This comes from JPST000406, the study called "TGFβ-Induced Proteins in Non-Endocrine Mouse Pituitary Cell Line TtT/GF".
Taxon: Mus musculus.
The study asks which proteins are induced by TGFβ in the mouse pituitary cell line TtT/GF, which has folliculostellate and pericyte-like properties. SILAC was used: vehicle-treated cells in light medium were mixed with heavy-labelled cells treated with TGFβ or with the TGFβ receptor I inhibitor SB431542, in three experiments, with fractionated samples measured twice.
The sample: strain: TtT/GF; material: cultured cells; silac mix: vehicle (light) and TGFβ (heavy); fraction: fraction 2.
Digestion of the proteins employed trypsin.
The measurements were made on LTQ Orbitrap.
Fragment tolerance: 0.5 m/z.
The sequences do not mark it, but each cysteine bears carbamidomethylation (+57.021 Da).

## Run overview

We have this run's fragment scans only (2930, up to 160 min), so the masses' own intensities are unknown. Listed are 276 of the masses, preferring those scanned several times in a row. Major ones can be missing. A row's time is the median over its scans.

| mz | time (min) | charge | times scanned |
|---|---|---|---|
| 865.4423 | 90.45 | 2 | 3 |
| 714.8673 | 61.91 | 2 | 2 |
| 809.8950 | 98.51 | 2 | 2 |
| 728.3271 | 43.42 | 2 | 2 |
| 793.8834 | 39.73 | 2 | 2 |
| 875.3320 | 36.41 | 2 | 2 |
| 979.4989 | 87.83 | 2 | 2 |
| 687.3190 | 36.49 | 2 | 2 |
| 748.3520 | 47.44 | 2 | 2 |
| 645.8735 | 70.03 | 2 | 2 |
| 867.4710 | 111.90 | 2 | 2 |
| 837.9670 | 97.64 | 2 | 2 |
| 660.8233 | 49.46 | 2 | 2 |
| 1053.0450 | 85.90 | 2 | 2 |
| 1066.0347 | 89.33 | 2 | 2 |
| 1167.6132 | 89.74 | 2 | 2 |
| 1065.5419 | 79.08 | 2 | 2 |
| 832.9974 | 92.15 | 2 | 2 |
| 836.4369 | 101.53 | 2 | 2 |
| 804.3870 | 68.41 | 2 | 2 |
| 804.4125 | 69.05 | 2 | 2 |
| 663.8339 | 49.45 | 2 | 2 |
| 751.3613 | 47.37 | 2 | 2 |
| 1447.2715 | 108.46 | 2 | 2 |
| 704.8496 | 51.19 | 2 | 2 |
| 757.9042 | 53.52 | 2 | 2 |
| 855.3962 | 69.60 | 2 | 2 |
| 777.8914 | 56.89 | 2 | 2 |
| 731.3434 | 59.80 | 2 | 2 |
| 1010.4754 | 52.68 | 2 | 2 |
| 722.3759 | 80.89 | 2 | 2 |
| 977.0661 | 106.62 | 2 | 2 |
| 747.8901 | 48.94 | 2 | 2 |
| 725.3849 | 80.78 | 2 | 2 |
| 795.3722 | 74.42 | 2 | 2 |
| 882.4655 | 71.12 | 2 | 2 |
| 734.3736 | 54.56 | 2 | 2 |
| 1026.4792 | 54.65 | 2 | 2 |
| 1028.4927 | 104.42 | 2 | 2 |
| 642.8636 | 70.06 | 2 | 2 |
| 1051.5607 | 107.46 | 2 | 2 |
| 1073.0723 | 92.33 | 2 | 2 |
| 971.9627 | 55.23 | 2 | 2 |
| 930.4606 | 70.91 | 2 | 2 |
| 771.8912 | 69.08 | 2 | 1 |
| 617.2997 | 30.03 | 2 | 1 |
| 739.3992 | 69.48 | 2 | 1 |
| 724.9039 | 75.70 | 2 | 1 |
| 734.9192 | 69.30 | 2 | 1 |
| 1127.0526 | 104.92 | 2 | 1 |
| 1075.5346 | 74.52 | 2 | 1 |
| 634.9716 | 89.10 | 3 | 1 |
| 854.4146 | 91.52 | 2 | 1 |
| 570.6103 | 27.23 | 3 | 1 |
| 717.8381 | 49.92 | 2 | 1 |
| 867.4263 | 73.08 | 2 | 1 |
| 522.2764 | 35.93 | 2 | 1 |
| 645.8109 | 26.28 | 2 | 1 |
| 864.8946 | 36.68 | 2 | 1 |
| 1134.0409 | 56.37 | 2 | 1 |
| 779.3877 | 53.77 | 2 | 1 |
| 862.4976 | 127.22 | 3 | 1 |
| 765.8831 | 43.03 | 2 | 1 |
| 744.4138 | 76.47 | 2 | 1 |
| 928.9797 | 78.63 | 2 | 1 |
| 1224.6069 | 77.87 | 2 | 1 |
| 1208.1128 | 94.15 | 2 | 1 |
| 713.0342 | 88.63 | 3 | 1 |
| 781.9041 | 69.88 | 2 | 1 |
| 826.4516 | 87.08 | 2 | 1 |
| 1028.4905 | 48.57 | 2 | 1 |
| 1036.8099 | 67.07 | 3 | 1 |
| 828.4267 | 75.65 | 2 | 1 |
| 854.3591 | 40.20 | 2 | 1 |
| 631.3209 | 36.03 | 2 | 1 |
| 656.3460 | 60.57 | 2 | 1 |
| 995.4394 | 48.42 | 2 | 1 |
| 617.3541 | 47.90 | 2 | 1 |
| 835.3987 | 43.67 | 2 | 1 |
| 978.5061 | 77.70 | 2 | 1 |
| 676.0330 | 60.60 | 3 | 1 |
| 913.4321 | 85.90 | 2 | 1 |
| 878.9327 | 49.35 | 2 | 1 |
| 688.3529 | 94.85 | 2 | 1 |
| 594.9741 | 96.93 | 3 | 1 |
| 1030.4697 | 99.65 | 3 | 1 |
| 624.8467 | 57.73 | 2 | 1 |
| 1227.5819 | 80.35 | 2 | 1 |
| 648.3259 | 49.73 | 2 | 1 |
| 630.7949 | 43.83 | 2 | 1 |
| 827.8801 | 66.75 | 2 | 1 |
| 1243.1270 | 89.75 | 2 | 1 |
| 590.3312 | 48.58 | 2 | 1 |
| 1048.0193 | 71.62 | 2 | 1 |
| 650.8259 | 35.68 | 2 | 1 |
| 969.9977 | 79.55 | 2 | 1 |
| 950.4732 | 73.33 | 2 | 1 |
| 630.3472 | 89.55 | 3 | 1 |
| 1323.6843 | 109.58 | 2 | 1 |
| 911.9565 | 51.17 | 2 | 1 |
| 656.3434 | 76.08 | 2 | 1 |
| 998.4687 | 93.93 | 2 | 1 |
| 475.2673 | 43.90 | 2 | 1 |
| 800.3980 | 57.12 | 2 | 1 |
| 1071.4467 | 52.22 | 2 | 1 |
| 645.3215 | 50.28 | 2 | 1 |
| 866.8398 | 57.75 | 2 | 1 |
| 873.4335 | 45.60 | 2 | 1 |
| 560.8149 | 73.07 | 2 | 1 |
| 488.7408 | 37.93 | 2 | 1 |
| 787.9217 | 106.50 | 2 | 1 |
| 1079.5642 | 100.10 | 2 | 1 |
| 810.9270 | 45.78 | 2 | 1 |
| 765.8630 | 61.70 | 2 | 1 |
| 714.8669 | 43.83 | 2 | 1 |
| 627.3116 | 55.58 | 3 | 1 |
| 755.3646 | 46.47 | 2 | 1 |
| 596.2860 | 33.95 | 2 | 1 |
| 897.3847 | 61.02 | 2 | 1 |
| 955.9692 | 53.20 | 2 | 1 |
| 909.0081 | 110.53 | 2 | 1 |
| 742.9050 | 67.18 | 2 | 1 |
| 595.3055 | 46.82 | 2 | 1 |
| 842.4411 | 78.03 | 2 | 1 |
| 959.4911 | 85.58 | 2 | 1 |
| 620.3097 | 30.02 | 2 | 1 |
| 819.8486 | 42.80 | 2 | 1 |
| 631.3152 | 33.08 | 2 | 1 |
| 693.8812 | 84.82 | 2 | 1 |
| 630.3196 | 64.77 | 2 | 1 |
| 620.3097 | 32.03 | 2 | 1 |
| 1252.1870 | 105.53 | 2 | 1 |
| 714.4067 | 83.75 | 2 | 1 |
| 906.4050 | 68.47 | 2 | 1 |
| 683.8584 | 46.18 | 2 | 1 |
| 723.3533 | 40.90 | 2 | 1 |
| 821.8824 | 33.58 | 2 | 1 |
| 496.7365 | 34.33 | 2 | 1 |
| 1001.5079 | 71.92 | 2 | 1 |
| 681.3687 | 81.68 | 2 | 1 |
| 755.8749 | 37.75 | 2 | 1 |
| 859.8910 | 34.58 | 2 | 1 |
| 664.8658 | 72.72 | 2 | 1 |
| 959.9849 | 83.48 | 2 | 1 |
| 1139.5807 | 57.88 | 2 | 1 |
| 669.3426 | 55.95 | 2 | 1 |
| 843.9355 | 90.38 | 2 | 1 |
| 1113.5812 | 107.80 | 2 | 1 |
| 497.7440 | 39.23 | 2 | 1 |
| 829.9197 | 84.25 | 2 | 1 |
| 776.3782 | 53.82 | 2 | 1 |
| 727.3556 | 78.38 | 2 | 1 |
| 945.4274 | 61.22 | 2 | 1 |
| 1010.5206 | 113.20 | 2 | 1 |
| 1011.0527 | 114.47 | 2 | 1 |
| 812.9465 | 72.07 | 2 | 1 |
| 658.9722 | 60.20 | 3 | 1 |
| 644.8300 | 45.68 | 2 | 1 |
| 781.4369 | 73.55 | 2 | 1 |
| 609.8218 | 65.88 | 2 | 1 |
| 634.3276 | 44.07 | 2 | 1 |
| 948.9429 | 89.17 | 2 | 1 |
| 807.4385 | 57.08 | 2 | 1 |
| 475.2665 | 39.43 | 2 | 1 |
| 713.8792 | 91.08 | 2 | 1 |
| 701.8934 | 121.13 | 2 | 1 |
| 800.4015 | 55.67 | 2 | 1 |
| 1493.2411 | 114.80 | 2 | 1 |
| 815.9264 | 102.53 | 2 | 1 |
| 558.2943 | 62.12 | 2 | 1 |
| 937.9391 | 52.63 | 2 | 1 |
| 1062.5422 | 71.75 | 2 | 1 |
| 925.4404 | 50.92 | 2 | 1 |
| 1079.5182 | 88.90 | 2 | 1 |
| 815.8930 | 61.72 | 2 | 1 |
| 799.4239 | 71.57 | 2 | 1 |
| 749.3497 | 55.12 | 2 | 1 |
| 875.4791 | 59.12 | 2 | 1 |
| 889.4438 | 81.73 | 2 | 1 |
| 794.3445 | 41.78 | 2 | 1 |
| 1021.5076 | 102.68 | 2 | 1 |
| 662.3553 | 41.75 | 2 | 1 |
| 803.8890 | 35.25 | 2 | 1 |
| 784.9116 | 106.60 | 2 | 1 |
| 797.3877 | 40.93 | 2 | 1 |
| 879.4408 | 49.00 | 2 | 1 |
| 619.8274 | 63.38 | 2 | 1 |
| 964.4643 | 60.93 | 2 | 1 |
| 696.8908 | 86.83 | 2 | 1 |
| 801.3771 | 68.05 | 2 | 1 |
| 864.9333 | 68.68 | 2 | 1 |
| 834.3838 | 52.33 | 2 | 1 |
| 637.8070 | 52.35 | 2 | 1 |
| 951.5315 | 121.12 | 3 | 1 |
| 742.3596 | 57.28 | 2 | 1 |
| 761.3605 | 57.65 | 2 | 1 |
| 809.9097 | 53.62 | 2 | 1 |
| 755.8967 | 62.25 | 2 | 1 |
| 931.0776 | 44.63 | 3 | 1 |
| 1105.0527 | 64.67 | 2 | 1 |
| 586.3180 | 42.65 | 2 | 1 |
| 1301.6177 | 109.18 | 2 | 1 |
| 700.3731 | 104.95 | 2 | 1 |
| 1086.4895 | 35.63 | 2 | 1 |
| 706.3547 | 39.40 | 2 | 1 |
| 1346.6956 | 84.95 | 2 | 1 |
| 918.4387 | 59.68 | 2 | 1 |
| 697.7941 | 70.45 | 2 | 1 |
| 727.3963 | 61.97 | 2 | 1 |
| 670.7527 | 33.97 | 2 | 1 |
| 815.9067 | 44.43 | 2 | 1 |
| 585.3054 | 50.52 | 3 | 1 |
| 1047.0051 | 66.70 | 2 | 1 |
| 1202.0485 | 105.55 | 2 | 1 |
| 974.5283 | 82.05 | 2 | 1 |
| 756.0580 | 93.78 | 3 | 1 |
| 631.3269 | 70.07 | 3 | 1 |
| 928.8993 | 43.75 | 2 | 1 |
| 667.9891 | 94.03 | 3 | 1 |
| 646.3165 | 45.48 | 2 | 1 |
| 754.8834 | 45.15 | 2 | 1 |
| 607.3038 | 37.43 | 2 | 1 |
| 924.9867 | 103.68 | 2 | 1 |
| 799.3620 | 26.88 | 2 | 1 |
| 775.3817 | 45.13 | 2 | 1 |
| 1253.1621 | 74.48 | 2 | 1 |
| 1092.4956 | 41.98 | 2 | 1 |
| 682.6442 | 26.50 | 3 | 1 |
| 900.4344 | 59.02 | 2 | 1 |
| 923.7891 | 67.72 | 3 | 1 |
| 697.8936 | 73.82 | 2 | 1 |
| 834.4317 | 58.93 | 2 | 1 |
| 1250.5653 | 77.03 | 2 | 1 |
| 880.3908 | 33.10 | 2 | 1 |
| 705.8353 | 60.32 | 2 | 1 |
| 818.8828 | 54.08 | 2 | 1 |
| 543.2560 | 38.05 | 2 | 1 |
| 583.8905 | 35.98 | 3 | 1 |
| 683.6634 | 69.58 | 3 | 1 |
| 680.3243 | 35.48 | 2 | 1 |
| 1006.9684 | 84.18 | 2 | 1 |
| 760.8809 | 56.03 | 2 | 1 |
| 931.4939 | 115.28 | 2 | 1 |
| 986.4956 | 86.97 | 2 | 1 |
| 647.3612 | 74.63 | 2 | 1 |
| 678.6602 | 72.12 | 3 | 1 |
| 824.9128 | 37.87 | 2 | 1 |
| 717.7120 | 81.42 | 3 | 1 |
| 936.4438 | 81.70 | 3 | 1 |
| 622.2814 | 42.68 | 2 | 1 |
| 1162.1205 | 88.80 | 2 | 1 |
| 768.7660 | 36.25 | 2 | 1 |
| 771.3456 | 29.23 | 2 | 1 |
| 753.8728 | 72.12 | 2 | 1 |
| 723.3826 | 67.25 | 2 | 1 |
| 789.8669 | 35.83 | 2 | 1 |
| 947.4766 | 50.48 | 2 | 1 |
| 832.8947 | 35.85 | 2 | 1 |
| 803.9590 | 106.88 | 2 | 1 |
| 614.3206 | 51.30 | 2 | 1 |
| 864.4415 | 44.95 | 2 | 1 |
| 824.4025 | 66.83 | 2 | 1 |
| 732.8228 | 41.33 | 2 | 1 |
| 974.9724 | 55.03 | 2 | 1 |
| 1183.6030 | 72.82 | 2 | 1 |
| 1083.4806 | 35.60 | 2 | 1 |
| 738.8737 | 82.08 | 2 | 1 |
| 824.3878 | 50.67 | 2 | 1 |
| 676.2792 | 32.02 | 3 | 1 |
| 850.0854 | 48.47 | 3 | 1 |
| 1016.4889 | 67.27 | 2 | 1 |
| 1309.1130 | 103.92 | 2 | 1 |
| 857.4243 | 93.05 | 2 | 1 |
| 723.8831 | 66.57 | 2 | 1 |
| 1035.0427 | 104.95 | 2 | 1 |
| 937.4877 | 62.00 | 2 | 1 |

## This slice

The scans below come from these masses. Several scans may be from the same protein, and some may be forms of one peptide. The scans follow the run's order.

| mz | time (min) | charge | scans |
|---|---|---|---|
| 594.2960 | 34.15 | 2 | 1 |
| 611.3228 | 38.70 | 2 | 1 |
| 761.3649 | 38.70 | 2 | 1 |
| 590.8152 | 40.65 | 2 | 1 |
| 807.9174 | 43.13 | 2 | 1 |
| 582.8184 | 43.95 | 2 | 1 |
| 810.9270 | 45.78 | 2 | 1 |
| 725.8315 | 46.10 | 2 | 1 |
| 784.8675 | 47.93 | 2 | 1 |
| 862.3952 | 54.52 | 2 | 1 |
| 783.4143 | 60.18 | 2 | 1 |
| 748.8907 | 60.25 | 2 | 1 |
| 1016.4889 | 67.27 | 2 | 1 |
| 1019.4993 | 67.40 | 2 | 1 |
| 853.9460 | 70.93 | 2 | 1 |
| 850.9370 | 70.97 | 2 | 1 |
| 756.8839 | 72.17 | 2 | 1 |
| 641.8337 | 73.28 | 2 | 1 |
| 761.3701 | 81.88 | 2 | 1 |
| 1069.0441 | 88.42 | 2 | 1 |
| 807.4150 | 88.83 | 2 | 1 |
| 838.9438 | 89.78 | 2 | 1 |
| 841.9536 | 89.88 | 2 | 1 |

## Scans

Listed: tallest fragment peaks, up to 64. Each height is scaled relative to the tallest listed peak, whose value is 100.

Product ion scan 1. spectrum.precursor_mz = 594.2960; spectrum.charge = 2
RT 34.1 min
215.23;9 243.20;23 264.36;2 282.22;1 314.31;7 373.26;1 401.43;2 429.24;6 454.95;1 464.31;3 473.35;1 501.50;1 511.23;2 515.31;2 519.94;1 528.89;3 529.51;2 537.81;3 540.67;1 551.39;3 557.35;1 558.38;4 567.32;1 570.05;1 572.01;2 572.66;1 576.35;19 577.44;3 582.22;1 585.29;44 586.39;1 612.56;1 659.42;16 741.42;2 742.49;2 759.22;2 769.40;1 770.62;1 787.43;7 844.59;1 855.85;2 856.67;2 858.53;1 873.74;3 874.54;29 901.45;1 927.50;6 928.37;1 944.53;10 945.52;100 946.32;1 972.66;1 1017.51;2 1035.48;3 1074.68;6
Possible peptides:
#1 IEASQTEFEK[+6.0201] [secure, 99%]
Source protein: Protein transport protein Sec31A (Sec31a, Q3UPL0)
Matched peaks:
  215.23 a2
  243.20 b2
  314.31 b3
  401.43 b4
  429.24 y3
  464.31 y8-H2O(2+)
  511.23 b5-H2O
  528.89 y9-H2O(2+)
  537.81 y9(2+)
  558.38 y4
  585.29 precursor-H2O(2+)
  659.42 y5
  741.42 b7-H2O
  759.22 b7
  787.43 y6
  856.67 y7-H2O
  874.54 y7
  927.50 y8-H2O
  928.37 y8-H2O isotope
  945.52 y8
  946.32 y8 isotope
  1035.48 b9
  1074.68 y9

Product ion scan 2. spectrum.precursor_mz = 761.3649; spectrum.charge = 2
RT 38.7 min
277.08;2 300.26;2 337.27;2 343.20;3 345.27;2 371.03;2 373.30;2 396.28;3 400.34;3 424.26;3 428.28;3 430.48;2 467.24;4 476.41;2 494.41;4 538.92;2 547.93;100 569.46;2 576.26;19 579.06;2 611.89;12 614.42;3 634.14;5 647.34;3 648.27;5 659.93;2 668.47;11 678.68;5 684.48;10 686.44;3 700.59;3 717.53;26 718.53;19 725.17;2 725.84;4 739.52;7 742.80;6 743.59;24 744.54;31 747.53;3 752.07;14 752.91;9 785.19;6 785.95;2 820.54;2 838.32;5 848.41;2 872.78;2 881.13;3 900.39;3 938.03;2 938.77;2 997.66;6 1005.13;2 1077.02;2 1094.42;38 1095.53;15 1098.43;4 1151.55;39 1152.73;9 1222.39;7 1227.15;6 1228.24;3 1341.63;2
Possible peptides:
#1 GEIAGPPDTPYEGGR[+6.0201] [secure, 99%]
Source protein: Ubiquitin-conjugating enzyme E2 K (Ube2k, P61087)
Matched peaks:
  277.08 y3-H2O
  300.26 b3
  343.20 a4
  371.03 b4
  424.26 y4
  428.28 b5
  547.93 y10(2+)
  576.26 y11(2+)
  611.89 y12(2+)
  668.47 y13(2+)
  684.48 y6
  752.07 precursor-H2O(2+)
  785.19 y7
  838.32 b9
  900.39 y8
  1094.42 y10
  1095.53 y10 isotope
  1098.43 b11
  1151.55 y11
  1152.73 y11 isotope
  1222.39 y12
  1341.63 b14

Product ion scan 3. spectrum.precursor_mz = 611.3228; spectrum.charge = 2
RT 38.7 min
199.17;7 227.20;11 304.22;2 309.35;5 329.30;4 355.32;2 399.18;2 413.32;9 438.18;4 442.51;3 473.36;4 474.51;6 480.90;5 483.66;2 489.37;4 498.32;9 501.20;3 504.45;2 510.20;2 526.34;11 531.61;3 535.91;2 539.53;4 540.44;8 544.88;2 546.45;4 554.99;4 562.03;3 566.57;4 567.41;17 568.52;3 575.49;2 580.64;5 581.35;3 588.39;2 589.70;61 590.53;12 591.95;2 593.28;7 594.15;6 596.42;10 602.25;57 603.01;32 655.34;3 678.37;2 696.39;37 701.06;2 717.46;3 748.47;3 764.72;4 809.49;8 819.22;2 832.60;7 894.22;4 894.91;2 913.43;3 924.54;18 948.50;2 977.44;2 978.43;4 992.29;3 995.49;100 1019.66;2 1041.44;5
Possible peptides:
#1 IIADLEEEQR[+6.0201] [secure, 99%]
Source protein: Utrophin (Utrn, E9Q6R7)
Matched peaks:
  199.17 a2
  227.20 b2
  309.35 y2
  413.32 b4
  498.32 y8(2+)
  526.34 b5
  567.41 y4
  568.52 y4 isotope
  602.25 precursor-H2O(2+)
  655.34 b6
  678.37 y5-H2O
  696.39 y5
  809.49 y6
  913.43 b8
  924.54 y7
  977.44 y8-H2O
  995.49 y8

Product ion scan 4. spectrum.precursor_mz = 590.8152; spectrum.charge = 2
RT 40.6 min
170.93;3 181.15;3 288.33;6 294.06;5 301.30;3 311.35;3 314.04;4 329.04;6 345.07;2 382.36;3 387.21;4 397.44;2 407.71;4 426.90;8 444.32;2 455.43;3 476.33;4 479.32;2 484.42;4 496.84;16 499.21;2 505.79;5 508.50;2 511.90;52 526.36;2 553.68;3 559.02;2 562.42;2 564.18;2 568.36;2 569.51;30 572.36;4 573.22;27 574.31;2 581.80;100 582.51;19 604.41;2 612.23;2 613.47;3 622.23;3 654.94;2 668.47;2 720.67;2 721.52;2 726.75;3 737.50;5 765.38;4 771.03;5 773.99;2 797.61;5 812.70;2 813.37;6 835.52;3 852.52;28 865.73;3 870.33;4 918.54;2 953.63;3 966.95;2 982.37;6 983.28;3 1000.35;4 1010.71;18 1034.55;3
Possible peptides:
#1 GLGTDDNTLIR[+6.0201] [secure, 99%]
Source protein: Annexin A4 (Anxa4, P97429)
Matched peaks:
  181.15 y1
  301.30 a4
  311.35 b4-H2O
  426.90 y7(2+)
  444.32 b5
  496.84 y9-H2O(2+)
  508.50 y4
  581.80 precursor-H2O(2+)
  604.41 y5-H2O
  737.50 y6
  835.52 y7-NH3
  852.52 y7
  953.63 y8
  1010.71 y9

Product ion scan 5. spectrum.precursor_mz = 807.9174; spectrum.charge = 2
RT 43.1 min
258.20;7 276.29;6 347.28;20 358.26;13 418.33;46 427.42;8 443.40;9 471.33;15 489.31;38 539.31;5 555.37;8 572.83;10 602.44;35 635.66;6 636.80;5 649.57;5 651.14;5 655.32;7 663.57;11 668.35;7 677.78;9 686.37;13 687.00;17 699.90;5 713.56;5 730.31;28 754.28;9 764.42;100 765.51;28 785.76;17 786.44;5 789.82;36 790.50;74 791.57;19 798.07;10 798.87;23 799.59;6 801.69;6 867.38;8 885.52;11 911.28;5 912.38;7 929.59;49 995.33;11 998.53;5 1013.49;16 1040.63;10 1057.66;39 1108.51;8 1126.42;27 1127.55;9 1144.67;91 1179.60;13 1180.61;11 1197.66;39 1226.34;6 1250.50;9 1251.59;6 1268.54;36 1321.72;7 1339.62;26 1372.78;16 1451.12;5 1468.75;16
Possible peptides:
#1 IEDLSQQAQLAAAEK [secure, 99%]
Source protein: Nascent polypeptide-associated complex subunit alpha (Naca, Q60817)
Matched peaks:
  258.20 y2-H2O
  276.29 y2
  347.28 y3
  358.26 b3
  418.33 y4
  443.40 a4
  471.33 b4
  489.31 y5
  572.83 y11(2+)
  602.44 y6
  668.35 b6-H2O
  686.37 b6
  687.00 y13(2+)
  713.56 y7-NH3
  786.44 a7
  798.87 precursor-H2O(2+)
  867.38 b8-H2O
  885.52 b8
  929.59 y9
  1013.49 b9
  1040.63 y10-NH3
  1057.66 y10
  1144.67 y11
  1179.60 b11-H2O
  1197.66 b11
  1321.72 b13-H2O
  1339.62 b13
  1372.78 y13
  1468.75 b14

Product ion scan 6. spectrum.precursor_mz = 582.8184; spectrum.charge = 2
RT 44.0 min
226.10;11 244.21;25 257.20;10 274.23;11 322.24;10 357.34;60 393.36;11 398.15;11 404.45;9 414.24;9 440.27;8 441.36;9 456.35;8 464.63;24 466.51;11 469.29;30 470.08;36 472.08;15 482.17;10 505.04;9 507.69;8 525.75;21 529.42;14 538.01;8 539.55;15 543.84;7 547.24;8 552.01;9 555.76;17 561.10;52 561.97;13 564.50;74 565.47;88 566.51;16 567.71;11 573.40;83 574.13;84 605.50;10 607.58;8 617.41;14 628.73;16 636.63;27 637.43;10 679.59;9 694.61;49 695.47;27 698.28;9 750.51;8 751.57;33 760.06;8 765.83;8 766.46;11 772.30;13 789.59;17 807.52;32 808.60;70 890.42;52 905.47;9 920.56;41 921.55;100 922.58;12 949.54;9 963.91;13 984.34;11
Possible peptides:
#1 NELGDATAIVR[+6.0201] [secure, 99%]
Source protein: Advillin (Avil, O88398)
Matched peaks:
  226.10 b2-H2O
  244.21 b2
  357.34 b3
  393.36 y3
  414.24 b4
  529.42 b5
  565.47 y5
  566.51 y5 isotope
  574.13 precursor-H2O(2+)
  636.63 y6
  751.57 y7
  808.60 y8
  921.55 y9
  922.58 y9 isotope

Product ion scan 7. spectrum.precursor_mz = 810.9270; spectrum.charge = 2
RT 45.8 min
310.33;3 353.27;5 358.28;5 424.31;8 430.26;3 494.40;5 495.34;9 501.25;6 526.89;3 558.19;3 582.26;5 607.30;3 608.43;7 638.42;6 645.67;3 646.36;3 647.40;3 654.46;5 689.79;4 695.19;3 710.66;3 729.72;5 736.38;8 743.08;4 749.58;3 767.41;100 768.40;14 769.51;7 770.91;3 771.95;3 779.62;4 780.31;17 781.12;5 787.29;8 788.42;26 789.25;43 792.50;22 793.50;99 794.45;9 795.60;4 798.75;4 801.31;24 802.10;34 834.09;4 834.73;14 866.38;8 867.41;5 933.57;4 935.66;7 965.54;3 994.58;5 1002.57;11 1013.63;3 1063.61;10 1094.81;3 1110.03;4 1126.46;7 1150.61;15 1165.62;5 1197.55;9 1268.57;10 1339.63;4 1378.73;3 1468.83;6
Against scan 5, this peptide measures about 6.02 Da heavier. Recurring here: scan 5's b3, b9, b11, b13 and b14. Shifted by that mass: that scan's y3 to 353.27, y4 to 424.31, y5 to 495.34, y6 to 608.43, y9 to 935.66.
Possible peptides:
#1 IEDLSQQAQLAAAEK[+6.0201] [secure, 99%]
Source protein: Nascent polypeptide-associated complex subunit alpha (Naca, Q60817)
Matched peaks:
  353.27 y3
  358.28 b3
  424.31 y4
  495.34 y5
  558.19 b5
  608.43 y6
  736.38 y7
  802.10 precursor-H2O(2+)
  935.66 y9
  1013.63 b9
  1063.61 y10
  1126.46 b10
  1150.61 y11
  1197.55 b11
  1268.57 b12
  1339.63 b13
  1378.73 y13
  1468.83 b14

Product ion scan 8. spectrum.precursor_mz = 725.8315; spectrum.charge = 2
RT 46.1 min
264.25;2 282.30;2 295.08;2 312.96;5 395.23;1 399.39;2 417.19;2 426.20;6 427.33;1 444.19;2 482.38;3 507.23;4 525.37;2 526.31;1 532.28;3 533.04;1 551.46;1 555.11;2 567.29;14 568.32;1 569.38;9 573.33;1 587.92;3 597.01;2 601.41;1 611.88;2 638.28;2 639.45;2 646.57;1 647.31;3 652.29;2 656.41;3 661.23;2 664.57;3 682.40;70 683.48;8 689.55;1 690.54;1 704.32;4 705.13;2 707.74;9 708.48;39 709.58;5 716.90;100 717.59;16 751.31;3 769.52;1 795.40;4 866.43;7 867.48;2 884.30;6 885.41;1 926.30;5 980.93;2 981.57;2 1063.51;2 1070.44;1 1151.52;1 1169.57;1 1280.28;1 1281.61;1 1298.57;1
Possible peptides:
#1 EEEHMIDWVEK[+6.0201] [secure, 99%]
Source protein: ATP synthase peripheral stalk subunit b, mitochondrial (Atp5pb, Q9CQQ7)
Matched peaks:
  264.25 y2-H2O
  507.23 b4-H2O
  525.37 b4
  526.31 b4 isotope
  532.28 y8(2+)
  567.29 y4
  568.32 y4 isotope
  587.92 y9-H2O(2+)
  597.01 y9(2+)
  656.41 b5
  682.40 y5
  683.48 y5 isotope
  716.90 precursor-H2O(2+)
  751.31 b6-H2O
  795.40 y6
  866.43 b7-H2O
  867.48 b7-H2O isotope
  884.30 b7
  885.41 b7 isotope
  926.30 y7

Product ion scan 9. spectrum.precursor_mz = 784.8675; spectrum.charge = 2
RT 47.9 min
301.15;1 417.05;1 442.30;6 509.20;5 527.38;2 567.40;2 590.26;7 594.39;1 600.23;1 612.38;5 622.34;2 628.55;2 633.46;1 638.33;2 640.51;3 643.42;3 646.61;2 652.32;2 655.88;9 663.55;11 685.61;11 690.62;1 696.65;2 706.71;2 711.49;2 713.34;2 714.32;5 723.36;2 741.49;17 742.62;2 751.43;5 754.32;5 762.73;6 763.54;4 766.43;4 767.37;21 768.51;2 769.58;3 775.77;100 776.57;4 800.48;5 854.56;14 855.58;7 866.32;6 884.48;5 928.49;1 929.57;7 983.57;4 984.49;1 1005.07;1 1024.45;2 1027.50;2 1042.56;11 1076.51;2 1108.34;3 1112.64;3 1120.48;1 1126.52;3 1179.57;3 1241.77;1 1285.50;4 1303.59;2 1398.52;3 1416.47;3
Possible peptides:
#1 EEMHLEDSANFIK[+6.0201] [secure, 99%]
Source protein: Sarcoplasmic/endoplasmic reticulum calcium ATPase 2 (Atp2a2, O55143)
Matched peaks:
  509.20 b4-H2O
  612.38 a5
  622.34 b5-H2O
  640.51 b5
  655.88 y11(2+)
  685.61 y6
  711.49 y12-H2O(2+)
  741.49 a6
  751.43 b6-H2O
  775.77 precursor-H2O(2+)
  800.48 y7
  884.48 b7
  929.57 y8
  1042.56 b9 or y9
  1179.57 y10
  1303.59 b11

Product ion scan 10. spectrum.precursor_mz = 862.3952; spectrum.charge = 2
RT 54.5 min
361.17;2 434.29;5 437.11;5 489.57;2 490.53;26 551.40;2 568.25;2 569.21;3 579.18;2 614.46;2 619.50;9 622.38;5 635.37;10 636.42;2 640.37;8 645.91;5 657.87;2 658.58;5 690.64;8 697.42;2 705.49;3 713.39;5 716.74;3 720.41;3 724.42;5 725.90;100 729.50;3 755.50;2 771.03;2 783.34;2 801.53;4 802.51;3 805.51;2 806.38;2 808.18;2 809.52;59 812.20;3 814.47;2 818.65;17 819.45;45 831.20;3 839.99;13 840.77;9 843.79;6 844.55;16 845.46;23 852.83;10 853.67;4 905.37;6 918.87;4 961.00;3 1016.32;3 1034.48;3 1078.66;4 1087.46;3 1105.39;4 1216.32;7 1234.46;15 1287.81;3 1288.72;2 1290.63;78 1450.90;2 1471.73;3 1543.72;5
Possible peptides:
#1 SWCPDCVEAEPVIR[+6.0201] [secure, 99%]
Source protein: Thioredoxin domain-containing protein 17 (Txndc17, Q9CQM5)
Matched peaks:
  434.29 b3
  490.53 y4
  619.50 y5
  645.91 y11(2+)
  690.64 y6
  725.90 y12(2+)
  801.53 y7-H2O
  819.45 y7
  905.37 b7
  1016.32 b8-H2O
  1034.48 b8
  1078.66 y9
  1087.46 b9-H2O
  1105.39 b9
  1234.46 b10
  1290.63 y11
  1450.90 y12
  1543.72 b13

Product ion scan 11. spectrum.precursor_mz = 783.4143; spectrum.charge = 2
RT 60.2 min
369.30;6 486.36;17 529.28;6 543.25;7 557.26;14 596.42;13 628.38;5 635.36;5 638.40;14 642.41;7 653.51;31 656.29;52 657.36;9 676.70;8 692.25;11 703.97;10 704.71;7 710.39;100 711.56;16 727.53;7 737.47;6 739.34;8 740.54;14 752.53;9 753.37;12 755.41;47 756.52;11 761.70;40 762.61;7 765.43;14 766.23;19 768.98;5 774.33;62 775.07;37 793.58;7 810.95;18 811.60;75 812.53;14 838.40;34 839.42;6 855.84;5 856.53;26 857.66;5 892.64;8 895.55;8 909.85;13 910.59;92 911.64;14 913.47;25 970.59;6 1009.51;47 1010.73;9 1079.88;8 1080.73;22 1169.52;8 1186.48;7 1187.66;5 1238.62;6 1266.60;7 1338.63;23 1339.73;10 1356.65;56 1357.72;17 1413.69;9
Possible peptides:
#1 LGEWAVVTGGTDGIGK[+6.0201] [secure, 99%]
Source protein: Very-long-chain 3-oxoacyl-CoA reductase (Hsd17b12, O70503)
Matched peaks:
  486.36 b4
  529.28 a5
  557.26 b5
  596.42 y6
  628.38 a6
  635.36 y7-H2O
  638.40 b6-H2O
  653.51 y7
  656.29 b6
  657.36 b6 isotope
  710.39 y8
  711.56 y8 isotope
  737.47 b7-H2O
  755.41 b7
  756.52 b7 isotope
  774.33 precursor-H2O(2+)
  793.58 y9-H2O
  811.60 y9
  812.53 y9 isotope
  838.40 b8-H2O
  839.42 b8-H2O isotope
  856.53 b8
  857.66 b8 isotope
  895.55 b9-H2O
  910.59 y10
  911.64 y10 isotope
  913.47 b9
  970.59 b10
  1009.51 y11
  1080.73 y12
  1186.48 b12
  1187.66 b12 isotope
  1266.60 y13
  1338.63 b14-H2O
  1339.73 b14-H2O isotope
  1356.65 b14
  1357.72 b14 isotope
  1413.69 b15

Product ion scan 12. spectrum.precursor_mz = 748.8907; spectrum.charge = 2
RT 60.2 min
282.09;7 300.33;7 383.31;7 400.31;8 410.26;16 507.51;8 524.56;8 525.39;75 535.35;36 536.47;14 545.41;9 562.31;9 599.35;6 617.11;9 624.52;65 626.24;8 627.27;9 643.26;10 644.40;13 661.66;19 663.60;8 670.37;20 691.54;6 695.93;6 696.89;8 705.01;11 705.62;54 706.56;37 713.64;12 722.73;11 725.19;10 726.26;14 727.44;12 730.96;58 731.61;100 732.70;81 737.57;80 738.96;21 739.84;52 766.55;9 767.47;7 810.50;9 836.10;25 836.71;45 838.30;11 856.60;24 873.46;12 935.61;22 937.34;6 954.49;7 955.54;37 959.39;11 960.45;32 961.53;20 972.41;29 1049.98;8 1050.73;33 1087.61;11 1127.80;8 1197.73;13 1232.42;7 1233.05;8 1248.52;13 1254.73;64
Possible peptides:
#1 NQGFDVVLVDTAGR[+6.0201] [secure, 99%]
Source protein: Signal recognition particle receptor subunit alpha (Srpra, Q9DBG7)
Matched peaks:
  282.09 b3-H2O
  300.33 b3
  410.26 y4
  507.51 y5-H2O
  525.39 y5
  545.41 b5-NH3
  562.31 b5
  599.35 y11(2+)
  624.52 y6
  643.26 b6-H2O
  644.40 b6-NH3
  737.57 y7
  739.84 precursor-H2O(2+)
  836.71 y8
  856.60 b8-NH3
  873.46 b8
  935.61 y9
  954.49 b9-H2O
  972.41 b9
  1050.73 y10
  1087.61 b10
  1197.73 y11
  1254.73 y12

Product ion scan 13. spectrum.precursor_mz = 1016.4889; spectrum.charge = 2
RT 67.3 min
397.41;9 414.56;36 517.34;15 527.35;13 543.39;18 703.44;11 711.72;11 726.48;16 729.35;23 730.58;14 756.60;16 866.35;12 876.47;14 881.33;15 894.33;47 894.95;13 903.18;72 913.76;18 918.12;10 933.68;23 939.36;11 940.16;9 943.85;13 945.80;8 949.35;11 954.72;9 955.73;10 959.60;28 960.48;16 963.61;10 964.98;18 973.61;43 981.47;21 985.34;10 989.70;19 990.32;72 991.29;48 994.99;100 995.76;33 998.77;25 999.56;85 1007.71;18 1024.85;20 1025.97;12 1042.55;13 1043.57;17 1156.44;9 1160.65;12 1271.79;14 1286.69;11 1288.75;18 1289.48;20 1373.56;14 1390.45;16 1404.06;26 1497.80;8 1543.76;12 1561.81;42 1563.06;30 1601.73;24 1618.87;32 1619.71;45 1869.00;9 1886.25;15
Possible peptides:
#1 NIGWGTDQGIGGFGEEPGIK [secure, 99%]
Source protein: Immediate early response 3-interacting protein 1 (Ier3ip1, Q9CR20)
Matched peaks:
  397.41 y4-NH3
  414.56 y4
  543.39 y5
  726.48 b7-H2O
  729.35 y7
  876.47 y8
  894.33 y18-H2O(2+)
  903.18 y18(2+)
  933.68 y9
  959.60 y19(2+)
  973.61 y10-NH3
  990.32 y10
  991.29 y10 isotope
  1007.71 precursor-H2O(2+)
  1042.55 b10
  1160.65 y12
  1271.79 y13-NH3
  1286.69 b13-NH3
  1288.75 y13
  1404.06 y14
  1561.81 y16
  1601.73 b16-NH3
  1618.87 b16
  1869.00 b19-NH3
  1886.25 b19

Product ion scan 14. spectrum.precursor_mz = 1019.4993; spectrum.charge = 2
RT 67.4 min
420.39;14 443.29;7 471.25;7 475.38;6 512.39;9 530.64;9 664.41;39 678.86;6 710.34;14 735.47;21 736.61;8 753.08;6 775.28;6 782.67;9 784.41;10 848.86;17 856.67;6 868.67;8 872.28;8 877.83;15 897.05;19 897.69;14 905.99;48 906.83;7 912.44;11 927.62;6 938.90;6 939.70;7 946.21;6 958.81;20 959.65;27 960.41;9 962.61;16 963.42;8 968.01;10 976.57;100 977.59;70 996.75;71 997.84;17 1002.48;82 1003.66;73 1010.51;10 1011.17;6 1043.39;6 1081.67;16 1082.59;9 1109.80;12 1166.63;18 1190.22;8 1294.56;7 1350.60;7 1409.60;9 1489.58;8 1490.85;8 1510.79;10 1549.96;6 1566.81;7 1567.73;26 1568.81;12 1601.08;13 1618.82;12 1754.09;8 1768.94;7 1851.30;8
Against scan 13, this peptide measures about 6.02 Da heavier. Shared peaks include scan 13's b16. Moved by the same mass: that scan's y4 to 420.39, y7 to 735.47, y9 to 939.70, y10 to 996.75, y12 to 1166.63.
Possible peptides:
#1 NIGWGTDQGIGGFGEEPGIK[+6.0201] [secure, 99%]
Source protein: Immediate early response 3-interacting protein 1 (Ier3ip1, Q9CR20)
Matched peaks:
  420.39 y4
  443.29 a4
  471.25 b4
  735.47 y7
  736.61 y7 isotope
  784.41 y16(2+)
  868.67 y17-H2O(2+)
  872.28 b8
  877.83 y17(2+)
  897.05 y18-H2O(2+)
  905.99 y18(2+)
  912.44 b9-NH3
  939.70 y9
  962.61 y19(2+)
  996.75 y10
  997.84 y10 isotope
  1010.51 precursor-H2O(2+)
  1081.67 b11-H2O
  1109.80 y11
  1166.63 y12
  1409.60 y14
  1489.58 b15
  1510.79 y15
  1549.96 y16-H2O
  1567.73 y16
  1568.81 y16 isotope
  1618.82 b16
  1754.09 y17

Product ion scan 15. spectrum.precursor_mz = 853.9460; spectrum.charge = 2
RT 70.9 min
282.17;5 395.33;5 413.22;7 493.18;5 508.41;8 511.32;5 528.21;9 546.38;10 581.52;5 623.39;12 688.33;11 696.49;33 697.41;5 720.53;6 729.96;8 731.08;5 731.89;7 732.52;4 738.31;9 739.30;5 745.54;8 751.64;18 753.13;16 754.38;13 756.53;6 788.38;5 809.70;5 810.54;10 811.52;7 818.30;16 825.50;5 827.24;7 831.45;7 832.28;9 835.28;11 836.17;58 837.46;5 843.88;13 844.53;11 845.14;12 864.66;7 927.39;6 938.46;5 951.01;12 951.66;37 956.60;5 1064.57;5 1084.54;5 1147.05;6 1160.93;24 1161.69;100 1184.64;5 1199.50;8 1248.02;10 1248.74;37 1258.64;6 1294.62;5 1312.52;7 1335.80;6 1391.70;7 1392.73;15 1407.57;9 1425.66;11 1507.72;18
Possible peptides:
#1 AQDGSSPLSLQDLIEK[+6.0201] [secure, 99%]
Source protein: Protein transport protein Sec31A (Sec31a, Q3UPL0)
Matched peaks:
  282.17 y2
  395.33 y3
  508.41 y4
  528.21 b6-H2O
  546.38 b6
  581.52 y10(2+)
  623.39 y5
  738.31 b8-H2O
  751.64 y6
  754.38 y14(2+)
  756.53 b8
  818.30 y15(2+)
  825.50 b9-H2O
  845.14 precursor-H2O(2+)
  864.66 y7
  938.46 b10-H2O
  951.66 y8
  956.60 b10
  1064.57 y9
  1084.54 b11
  1161.69 y10
  1199.50 b12
  1248.74 y11
  1294.62 b13-H2O
  1312.52 b13
  1335.80 y12
  1392.73 y13
  1407.57 b14-H2O
  1425.66 b14
  1507.72 y14

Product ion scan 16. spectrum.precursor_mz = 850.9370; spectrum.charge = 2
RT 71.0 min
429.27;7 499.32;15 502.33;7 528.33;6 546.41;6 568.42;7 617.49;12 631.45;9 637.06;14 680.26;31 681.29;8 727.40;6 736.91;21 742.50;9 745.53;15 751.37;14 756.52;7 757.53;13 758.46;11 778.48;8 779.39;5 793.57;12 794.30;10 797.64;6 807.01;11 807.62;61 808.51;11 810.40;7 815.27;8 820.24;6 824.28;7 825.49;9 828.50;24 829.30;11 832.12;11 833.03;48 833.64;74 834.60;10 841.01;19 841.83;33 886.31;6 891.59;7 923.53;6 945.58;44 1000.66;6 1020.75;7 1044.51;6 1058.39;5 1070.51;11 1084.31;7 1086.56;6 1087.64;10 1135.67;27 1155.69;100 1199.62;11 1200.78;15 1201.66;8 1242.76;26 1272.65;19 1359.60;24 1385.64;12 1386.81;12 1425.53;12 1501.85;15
Compared with scan 15, the neutral mass is about 6.02 Da lighter. The peaks in common include that scan's b6, b8 and b12. Shifted by that mass: that scan's y4 to 502.33, y5 to 617.49, y6 to 745.53, y8 to 945.58, y10 to 1155.69.
Possible peptides:
#1 AQDGSSPLSLQDLIEK [secure, 99%]
Source protein: Protein transport protein Sec31A (Sec31a, Q3UPL0)
Matched peaks:
  502.33 y4
  528.33 b6-H2O
  546.41 b6
  617.49 y5
  727.40 y6-H2O
  745.53 y6
  751.37 y14(2+)
  756.52 b8
  825.49 b9-H2O
  841.83 precursor-H2O(2+)
  945.58 y8
  1155.69 y10
  1199.62 b12
  1242.76 y11
  1386.81 y13
  1501.85 y14

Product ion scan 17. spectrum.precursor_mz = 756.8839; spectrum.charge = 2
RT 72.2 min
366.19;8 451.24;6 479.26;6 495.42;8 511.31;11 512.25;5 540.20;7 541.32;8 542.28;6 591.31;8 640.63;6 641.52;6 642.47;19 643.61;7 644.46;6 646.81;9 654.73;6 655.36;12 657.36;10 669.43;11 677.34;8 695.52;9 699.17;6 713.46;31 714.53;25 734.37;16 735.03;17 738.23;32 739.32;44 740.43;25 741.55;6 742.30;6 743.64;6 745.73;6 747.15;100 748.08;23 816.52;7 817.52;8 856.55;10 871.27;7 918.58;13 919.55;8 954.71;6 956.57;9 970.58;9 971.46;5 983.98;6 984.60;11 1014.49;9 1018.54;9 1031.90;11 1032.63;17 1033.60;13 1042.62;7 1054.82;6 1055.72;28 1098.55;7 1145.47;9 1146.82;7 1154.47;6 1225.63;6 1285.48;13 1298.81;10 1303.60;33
Possible peptides:
#1 SAAEVAQDVFDAVGK[+6.0201] [secure, 99%]
Source protein: Dehydrogenase/reductase SDR family member 7B (Dhrs7b, Q99J47)
Matched peaks:
  495.42 y5
  511.31 b6-H2O
  642.47 y6
  643.61 y6 isotope
  657.36 b7
  713.46 y14(2+)
  856.55 y8
  984.60 y9
  1018.54 b10
  1055.72 y10
  1303.60 b13

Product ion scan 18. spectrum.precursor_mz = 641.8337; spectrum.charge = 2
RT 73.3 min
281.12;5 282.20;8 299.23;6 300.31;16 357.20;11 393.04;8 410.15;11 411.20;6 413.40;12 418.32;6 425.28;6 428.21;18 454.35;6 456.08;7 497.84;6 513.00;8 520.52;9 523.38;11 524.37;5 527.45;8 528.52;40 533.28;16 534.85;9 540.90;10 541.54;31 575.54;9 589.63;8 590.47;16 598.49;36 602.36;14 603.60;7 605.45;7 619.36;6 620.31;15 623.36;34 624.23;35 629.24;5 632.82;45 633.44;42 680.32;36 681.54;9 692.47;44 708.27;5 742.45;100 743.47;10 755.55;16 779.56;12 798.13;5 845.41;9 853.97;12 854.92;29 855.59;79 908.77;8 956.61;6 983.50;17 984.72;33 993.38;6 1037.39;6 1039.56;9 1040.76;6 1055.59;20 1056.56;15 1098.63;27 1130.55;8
Possible peptides:
#1 SPNELVDDLFK[+6.0201] [secure, 99%]
Source protein: NSFL1 cofactor p47 (Nsfl1c, Q9CZ44)
Matched peaks:
  281.12 b3-H2O
  299.23 b3
  300.31 y2
  410.15 b4-H2O
  413.40 y3
  428.21 b4
  523.38 b5-H2O
  528.52 y4
  541.54 b5
  598.49 y10(2+)
  623.36 b6-NH3
  632.82 precursor-H2O(2+)
  742.45 y6
  743.47 y6 isotope
  755.55 b7
  855.59 y7
  983.50 b9
  984.72 y8
  1098.63 y9
  1130.55 b10

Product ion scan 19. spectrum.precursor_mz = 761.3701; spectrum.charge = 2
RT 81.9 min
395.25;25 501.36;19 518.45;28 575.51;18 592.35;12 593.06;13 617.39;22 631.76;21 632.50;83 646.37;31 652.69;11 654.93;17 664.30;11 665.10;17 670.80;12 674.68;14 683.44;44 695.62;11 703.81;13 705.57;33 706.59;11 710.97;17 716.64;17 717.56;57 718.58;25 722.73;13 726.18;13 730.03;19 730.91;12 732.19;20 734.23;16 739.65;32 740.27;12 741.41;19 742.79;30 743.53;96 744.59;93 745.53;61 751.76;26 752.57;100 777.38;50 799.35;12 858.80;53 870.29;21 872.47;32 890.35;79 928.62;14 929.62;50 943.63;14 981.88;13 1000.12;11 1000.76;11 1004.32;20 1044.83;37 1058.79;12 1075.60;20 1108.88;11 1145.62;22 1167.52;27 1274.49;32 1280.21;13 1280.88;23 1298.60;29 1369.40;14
Possible peptides:
#1 SCETDALINFFAK[+6.0201] [secure, 99%]
Source protein: SEC24 homolog D, COPII coat complex component (Sec24d, Q6NXL1)
Matched peaks:
  501.36 y4-NH3
  518.45 y4
  593.06 b5
  632.50 y5
  646.37 b6-H2O
  664.30 b6
  745.53 y6
  752.57 precursor-H2O(2+)
  777.38 b7
  858.80 y7
  872.47 b8-H2O
  890.35 b8
  929.62 y8
  1004.32 b9
  1044.83 y9
  1145.62 y10
  1274.49 y11
  1298.60 b11

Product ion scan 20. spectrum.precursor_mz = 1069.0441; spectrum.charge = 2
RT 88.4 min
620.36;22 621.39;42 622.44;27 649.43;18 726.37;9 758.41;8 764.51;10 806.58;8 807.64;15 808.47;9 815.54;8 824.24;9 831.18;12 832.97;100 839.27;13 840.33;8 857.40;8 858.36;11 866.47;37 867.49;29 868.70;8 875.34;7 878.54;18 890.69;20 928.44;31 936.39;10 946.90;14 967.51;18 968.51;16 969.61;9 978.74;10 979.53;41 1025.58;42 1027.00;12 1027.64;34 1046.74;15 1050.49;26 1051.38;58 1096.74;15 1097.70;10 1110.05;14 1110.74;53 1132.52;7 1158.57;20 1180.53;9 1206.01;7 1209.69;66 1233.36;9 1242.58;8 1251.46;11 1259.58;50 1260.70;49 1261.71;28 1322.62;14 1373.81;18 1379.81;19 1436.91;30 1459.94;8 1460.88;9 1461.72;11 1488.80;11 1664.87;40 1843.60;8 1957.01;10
Possible peptides:
#1 MLLDPMGGIVMTNDGNAILR[+6.0201] [secure, 99%]
Source protein: T-complex protein 1 subunit gamma (Cct3, P80318)
Matched peaks:
  649.43 y6
  758.41 b7
  764.51 y7
  815.54 b8
  832.97 y16(2+)
  878.54 y8
  890.69 y17(2+)
  928.44 b9
  979.53 y9
  1027.64 b10
  1110.74 y10
  1158.57 b11
  1209.69 y11
  1242.58 b12-NH3
  1259.58 b12
  1260.70 b12 isotope
  1322.62 y12
  1373.81 b13
  1379.81 y13
  1436.91 y14
  1488.80 b14
  1664.87 y16
  1957.01 b19

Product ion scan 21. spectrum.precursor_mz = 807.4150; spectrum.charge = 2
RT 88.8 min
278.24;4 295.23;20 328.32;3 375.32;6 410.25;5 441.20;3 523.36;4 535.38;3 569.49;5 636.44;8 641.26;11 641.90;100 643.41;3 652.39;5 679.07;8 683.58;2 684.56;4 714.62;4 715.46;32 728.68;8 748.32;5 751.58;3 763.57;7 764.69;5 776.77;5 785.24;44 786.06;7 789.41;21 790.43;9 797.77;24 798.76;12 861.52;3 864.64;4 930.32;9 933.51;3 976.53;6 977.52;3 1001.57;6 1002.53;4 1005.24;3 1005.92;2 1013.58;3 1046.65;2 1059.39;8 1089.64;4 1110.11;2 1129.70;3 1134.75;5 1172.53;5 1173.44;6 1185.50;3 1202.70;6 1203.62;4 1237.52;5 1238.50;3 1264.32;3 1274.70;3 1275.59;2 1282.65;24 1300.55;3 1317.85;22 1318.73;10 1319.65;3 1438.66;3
Possible peptides:
#1 ALFPGDSEIDQLFR[+6.0201] [secure, 99%]
Source protein: Cyclin-dependent kinase 2 (Cdk2, P97377) (or a close relative)
Matched peaks:
  328.32 y2
  441.20 y3
  569.49 y4
  641.90 y11(2+)
  684.56 y5
  715.46 y12(2+)
  789.41 a8
  930.32 b9
  1013.58 y8
  1173.44 b11
  1185.50 y10
  1282.65 y11

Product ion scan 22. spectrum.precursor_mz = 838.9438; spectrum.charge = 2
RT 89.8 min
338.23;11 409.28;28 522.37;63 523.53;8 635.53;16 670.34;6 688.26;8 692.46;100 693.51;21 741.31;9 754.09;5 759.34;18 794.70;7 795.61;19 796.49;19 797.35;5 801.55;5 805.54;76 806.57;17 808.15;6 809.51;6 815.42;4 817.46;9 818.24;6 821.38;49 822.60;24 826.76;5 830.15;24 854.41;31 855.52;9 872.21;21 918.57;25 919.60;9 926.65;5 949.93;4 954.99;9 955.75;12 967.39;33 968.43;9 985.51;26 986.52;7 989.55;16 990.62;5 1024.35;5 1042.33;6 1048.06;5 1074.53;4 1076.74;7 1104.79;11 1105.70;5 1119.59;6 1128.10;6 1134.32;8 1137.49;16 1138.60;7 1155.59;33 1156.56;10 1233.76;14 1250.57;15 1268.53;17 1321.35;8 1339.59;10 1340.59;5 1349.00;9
Possible peptides:
#1 GLGTDEDAIIGILAYR [secure, 99%]
Source protein: Annexin A4 (Anxa4, P97429)
Matched peaks:
  338.23 y2
  409.28 y3
  522.37 y4
  523.53 y4 isotope
  635.53 y5
  670.34 b7-H2O
  688.26 b7
  692.46 y6
  693.51 y6 isotope
  741.31 b8-H2O
  754.09 y14(2+)
  759.34 b8
  801.55 y15-H2O(2+)
  805.54 y7
  806.57 y7 isotope
  830.15 precursor-H2O(2+)
  854.41 b9-H2O
  855.52 b9-H2O isotope
  918.57 y8
  919.60 y8 isotope
  985.51 b10
  986.52 b10 isotope
  989.55 y9
  990.62 y9 isotope
  1104.79 y10
  1105.70 y10 isotope
  1155.59 b12
  1156.56 b12 isotope
  1233.76 y11
  1339.59 b14
  1340.59 b14 isotope

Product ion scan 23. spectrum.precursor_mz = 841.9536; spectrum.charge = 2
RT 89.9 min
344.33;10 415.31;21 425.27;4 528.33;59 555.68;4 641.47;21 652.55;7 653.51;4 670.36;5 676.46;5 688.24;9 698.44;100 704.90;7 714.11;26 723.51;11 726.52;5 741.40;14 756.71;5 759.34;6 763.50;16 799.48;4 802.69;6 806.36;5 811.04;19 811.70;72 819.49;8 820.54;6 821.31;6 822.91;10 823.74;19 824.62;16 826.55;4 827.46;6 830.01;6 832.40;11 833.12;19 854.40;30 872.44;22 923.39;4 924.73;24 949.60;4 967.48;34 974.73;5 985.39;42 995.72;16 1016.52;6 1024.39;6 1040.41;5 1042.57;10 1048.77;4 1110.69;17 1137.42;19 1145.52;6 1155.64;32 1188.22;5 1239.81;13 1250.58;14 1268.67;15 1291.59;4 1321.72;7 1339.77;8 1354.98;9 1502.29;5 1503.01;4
Against scan 22, this peptide measures about 6.02 Da heavier. The peaks in common include that scan's b7, b8, b10, b12 and b14. Moved by the same mass: that scan's y2 to 344.33, y3 to 415.31, y4 to 528.33, y5 to 641.47, y6 to 698.44.
Possible peptides:
#1 GLGTDEDAIIGILAYR[+6.0201] [secure, 99%]
Source protein: Annexin A4 (Anxa4, P97429)
Matched peaks:
  344.33 y2
  415.31 y3
  528.33 y4
  641.47 y5
  670.36 b7-H2O
  688.24 b7
  698.44 y6
  741.40 b8-H2O
  759.34 b8
  811.70 y7
  833.12 precursor-H2O(2+)
  854.40 b9-H2O
  872.44 b9
  924.73 y8
  967.48 b10-H2O
  985.39 b10
  995.72 y9
  1042.57 b11
  1110.69 y10
  1155.64 b12
  1239.81 y11
  1268.67 b13
  1321.72 b14-H2O
  1339.77 b14

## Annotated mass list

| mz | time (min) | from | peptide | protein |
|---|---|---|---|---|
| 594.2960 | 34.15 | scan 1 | IEASQTEFEK[+6.0201] | Sec31a |
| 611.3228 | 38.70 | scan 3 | IIADLEEEQR[+6.0201] | Utrn |
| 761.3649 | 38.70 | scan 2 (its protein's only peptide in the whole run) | GEIAGPPDTPYEGGR[+6.0201] | Ube2k (rests on one peptide) |
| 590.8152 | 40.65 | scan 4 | GLGTDDNTLIR[+6.0201] | Anxa4 |
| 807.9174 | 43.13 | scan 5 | IEDLSQQAQLAAAEK | Naca |
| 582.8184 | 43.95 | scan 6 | NELGDATAIVR[+6.0201] | Avil |
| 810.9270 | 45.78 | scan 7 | IEDLSQQAQLAAAEK[+6.0201] | Naca |
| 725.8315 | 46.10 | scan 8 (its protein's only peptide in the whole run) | EEEHMIDWVEK[+6.0201] | Atp5pb (rests on one peptide) |
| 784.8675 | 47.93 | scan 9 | EEMHLEDSANFIK[+6.0201] | Atp2a2 |
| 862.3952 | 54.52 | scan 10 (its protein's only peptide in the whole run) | SWCPDCVEAEPVIR[+6.0201] | Txndc17 (rests on one peptide) |
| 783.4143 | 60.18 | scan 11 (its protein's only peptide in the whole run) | LGEWAVVTGGTDGIGK[+6.0201] | Hsd17b12 (rests on one peptide) |
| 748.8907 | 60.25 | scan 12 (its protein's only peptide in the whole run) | NQGFDVVLVDTAGR[+6.0201] | Srpra (rests on one peptide) |
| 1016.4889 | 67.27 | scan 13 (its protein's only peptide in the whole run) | NIGWGTDQGIGGFGEEPGIK | Ier3ip1 (rests on one peptide) |
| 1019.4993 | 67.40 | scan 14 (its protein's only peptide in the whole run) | NIGWGTDQGIGGFGEEPGIK[+6.0201] | Ier3ip1 (rests on one peptide) |
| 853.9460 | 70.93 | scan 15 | AQDGSSPLSLQDLIEK[+6.0201] | Sec31a |
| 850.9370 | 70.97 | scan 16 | AQDGSSPLSLQDLIEK | Sec31a |
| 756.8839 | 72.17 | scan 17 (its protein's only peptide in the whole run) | SAAEVAQDVFDAVGK[+6.0201] | Dhrs7b (rests on one peptide) |
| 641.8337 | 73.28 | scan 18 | SPNELVDDLFK[+6.0201] | Nsfl1c |
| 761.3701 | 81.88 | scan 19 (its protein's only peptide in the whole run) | SCETDALINFFAK[+6.0201] | Sec24d (rests on one peptide) |
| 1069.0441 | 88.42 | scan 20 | MLLDPMGGIVMTNDGNAILR[+6.0201] | Cct3 |
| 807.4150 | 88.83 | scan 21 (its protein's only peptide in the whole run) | ALFPGDSEIDQLFR[+6.0201] | Cdk2 (or a close relative) (rests on one peptide) |
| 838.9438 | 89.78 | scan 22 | GLGTDEDAIIGILAYR | Anxa4 |
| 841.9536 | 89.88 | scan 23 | GLGTDEDAIIGILAYR[+6.0201] | Anxa4 |

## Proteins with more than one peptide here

- Scans 1, 15 and 16: 2 peptides of Protein transport protein Sec31A (Sec31a, Q3UPL0). These scans cover residues 461-470 and 707-722 of its 1230 residues.
- Scans 4, 22 and 23: 2 peptides of Annexin A4 (Anxa4, P97429). These scans cover residues 29-44 and 260-270 of its 319 residues.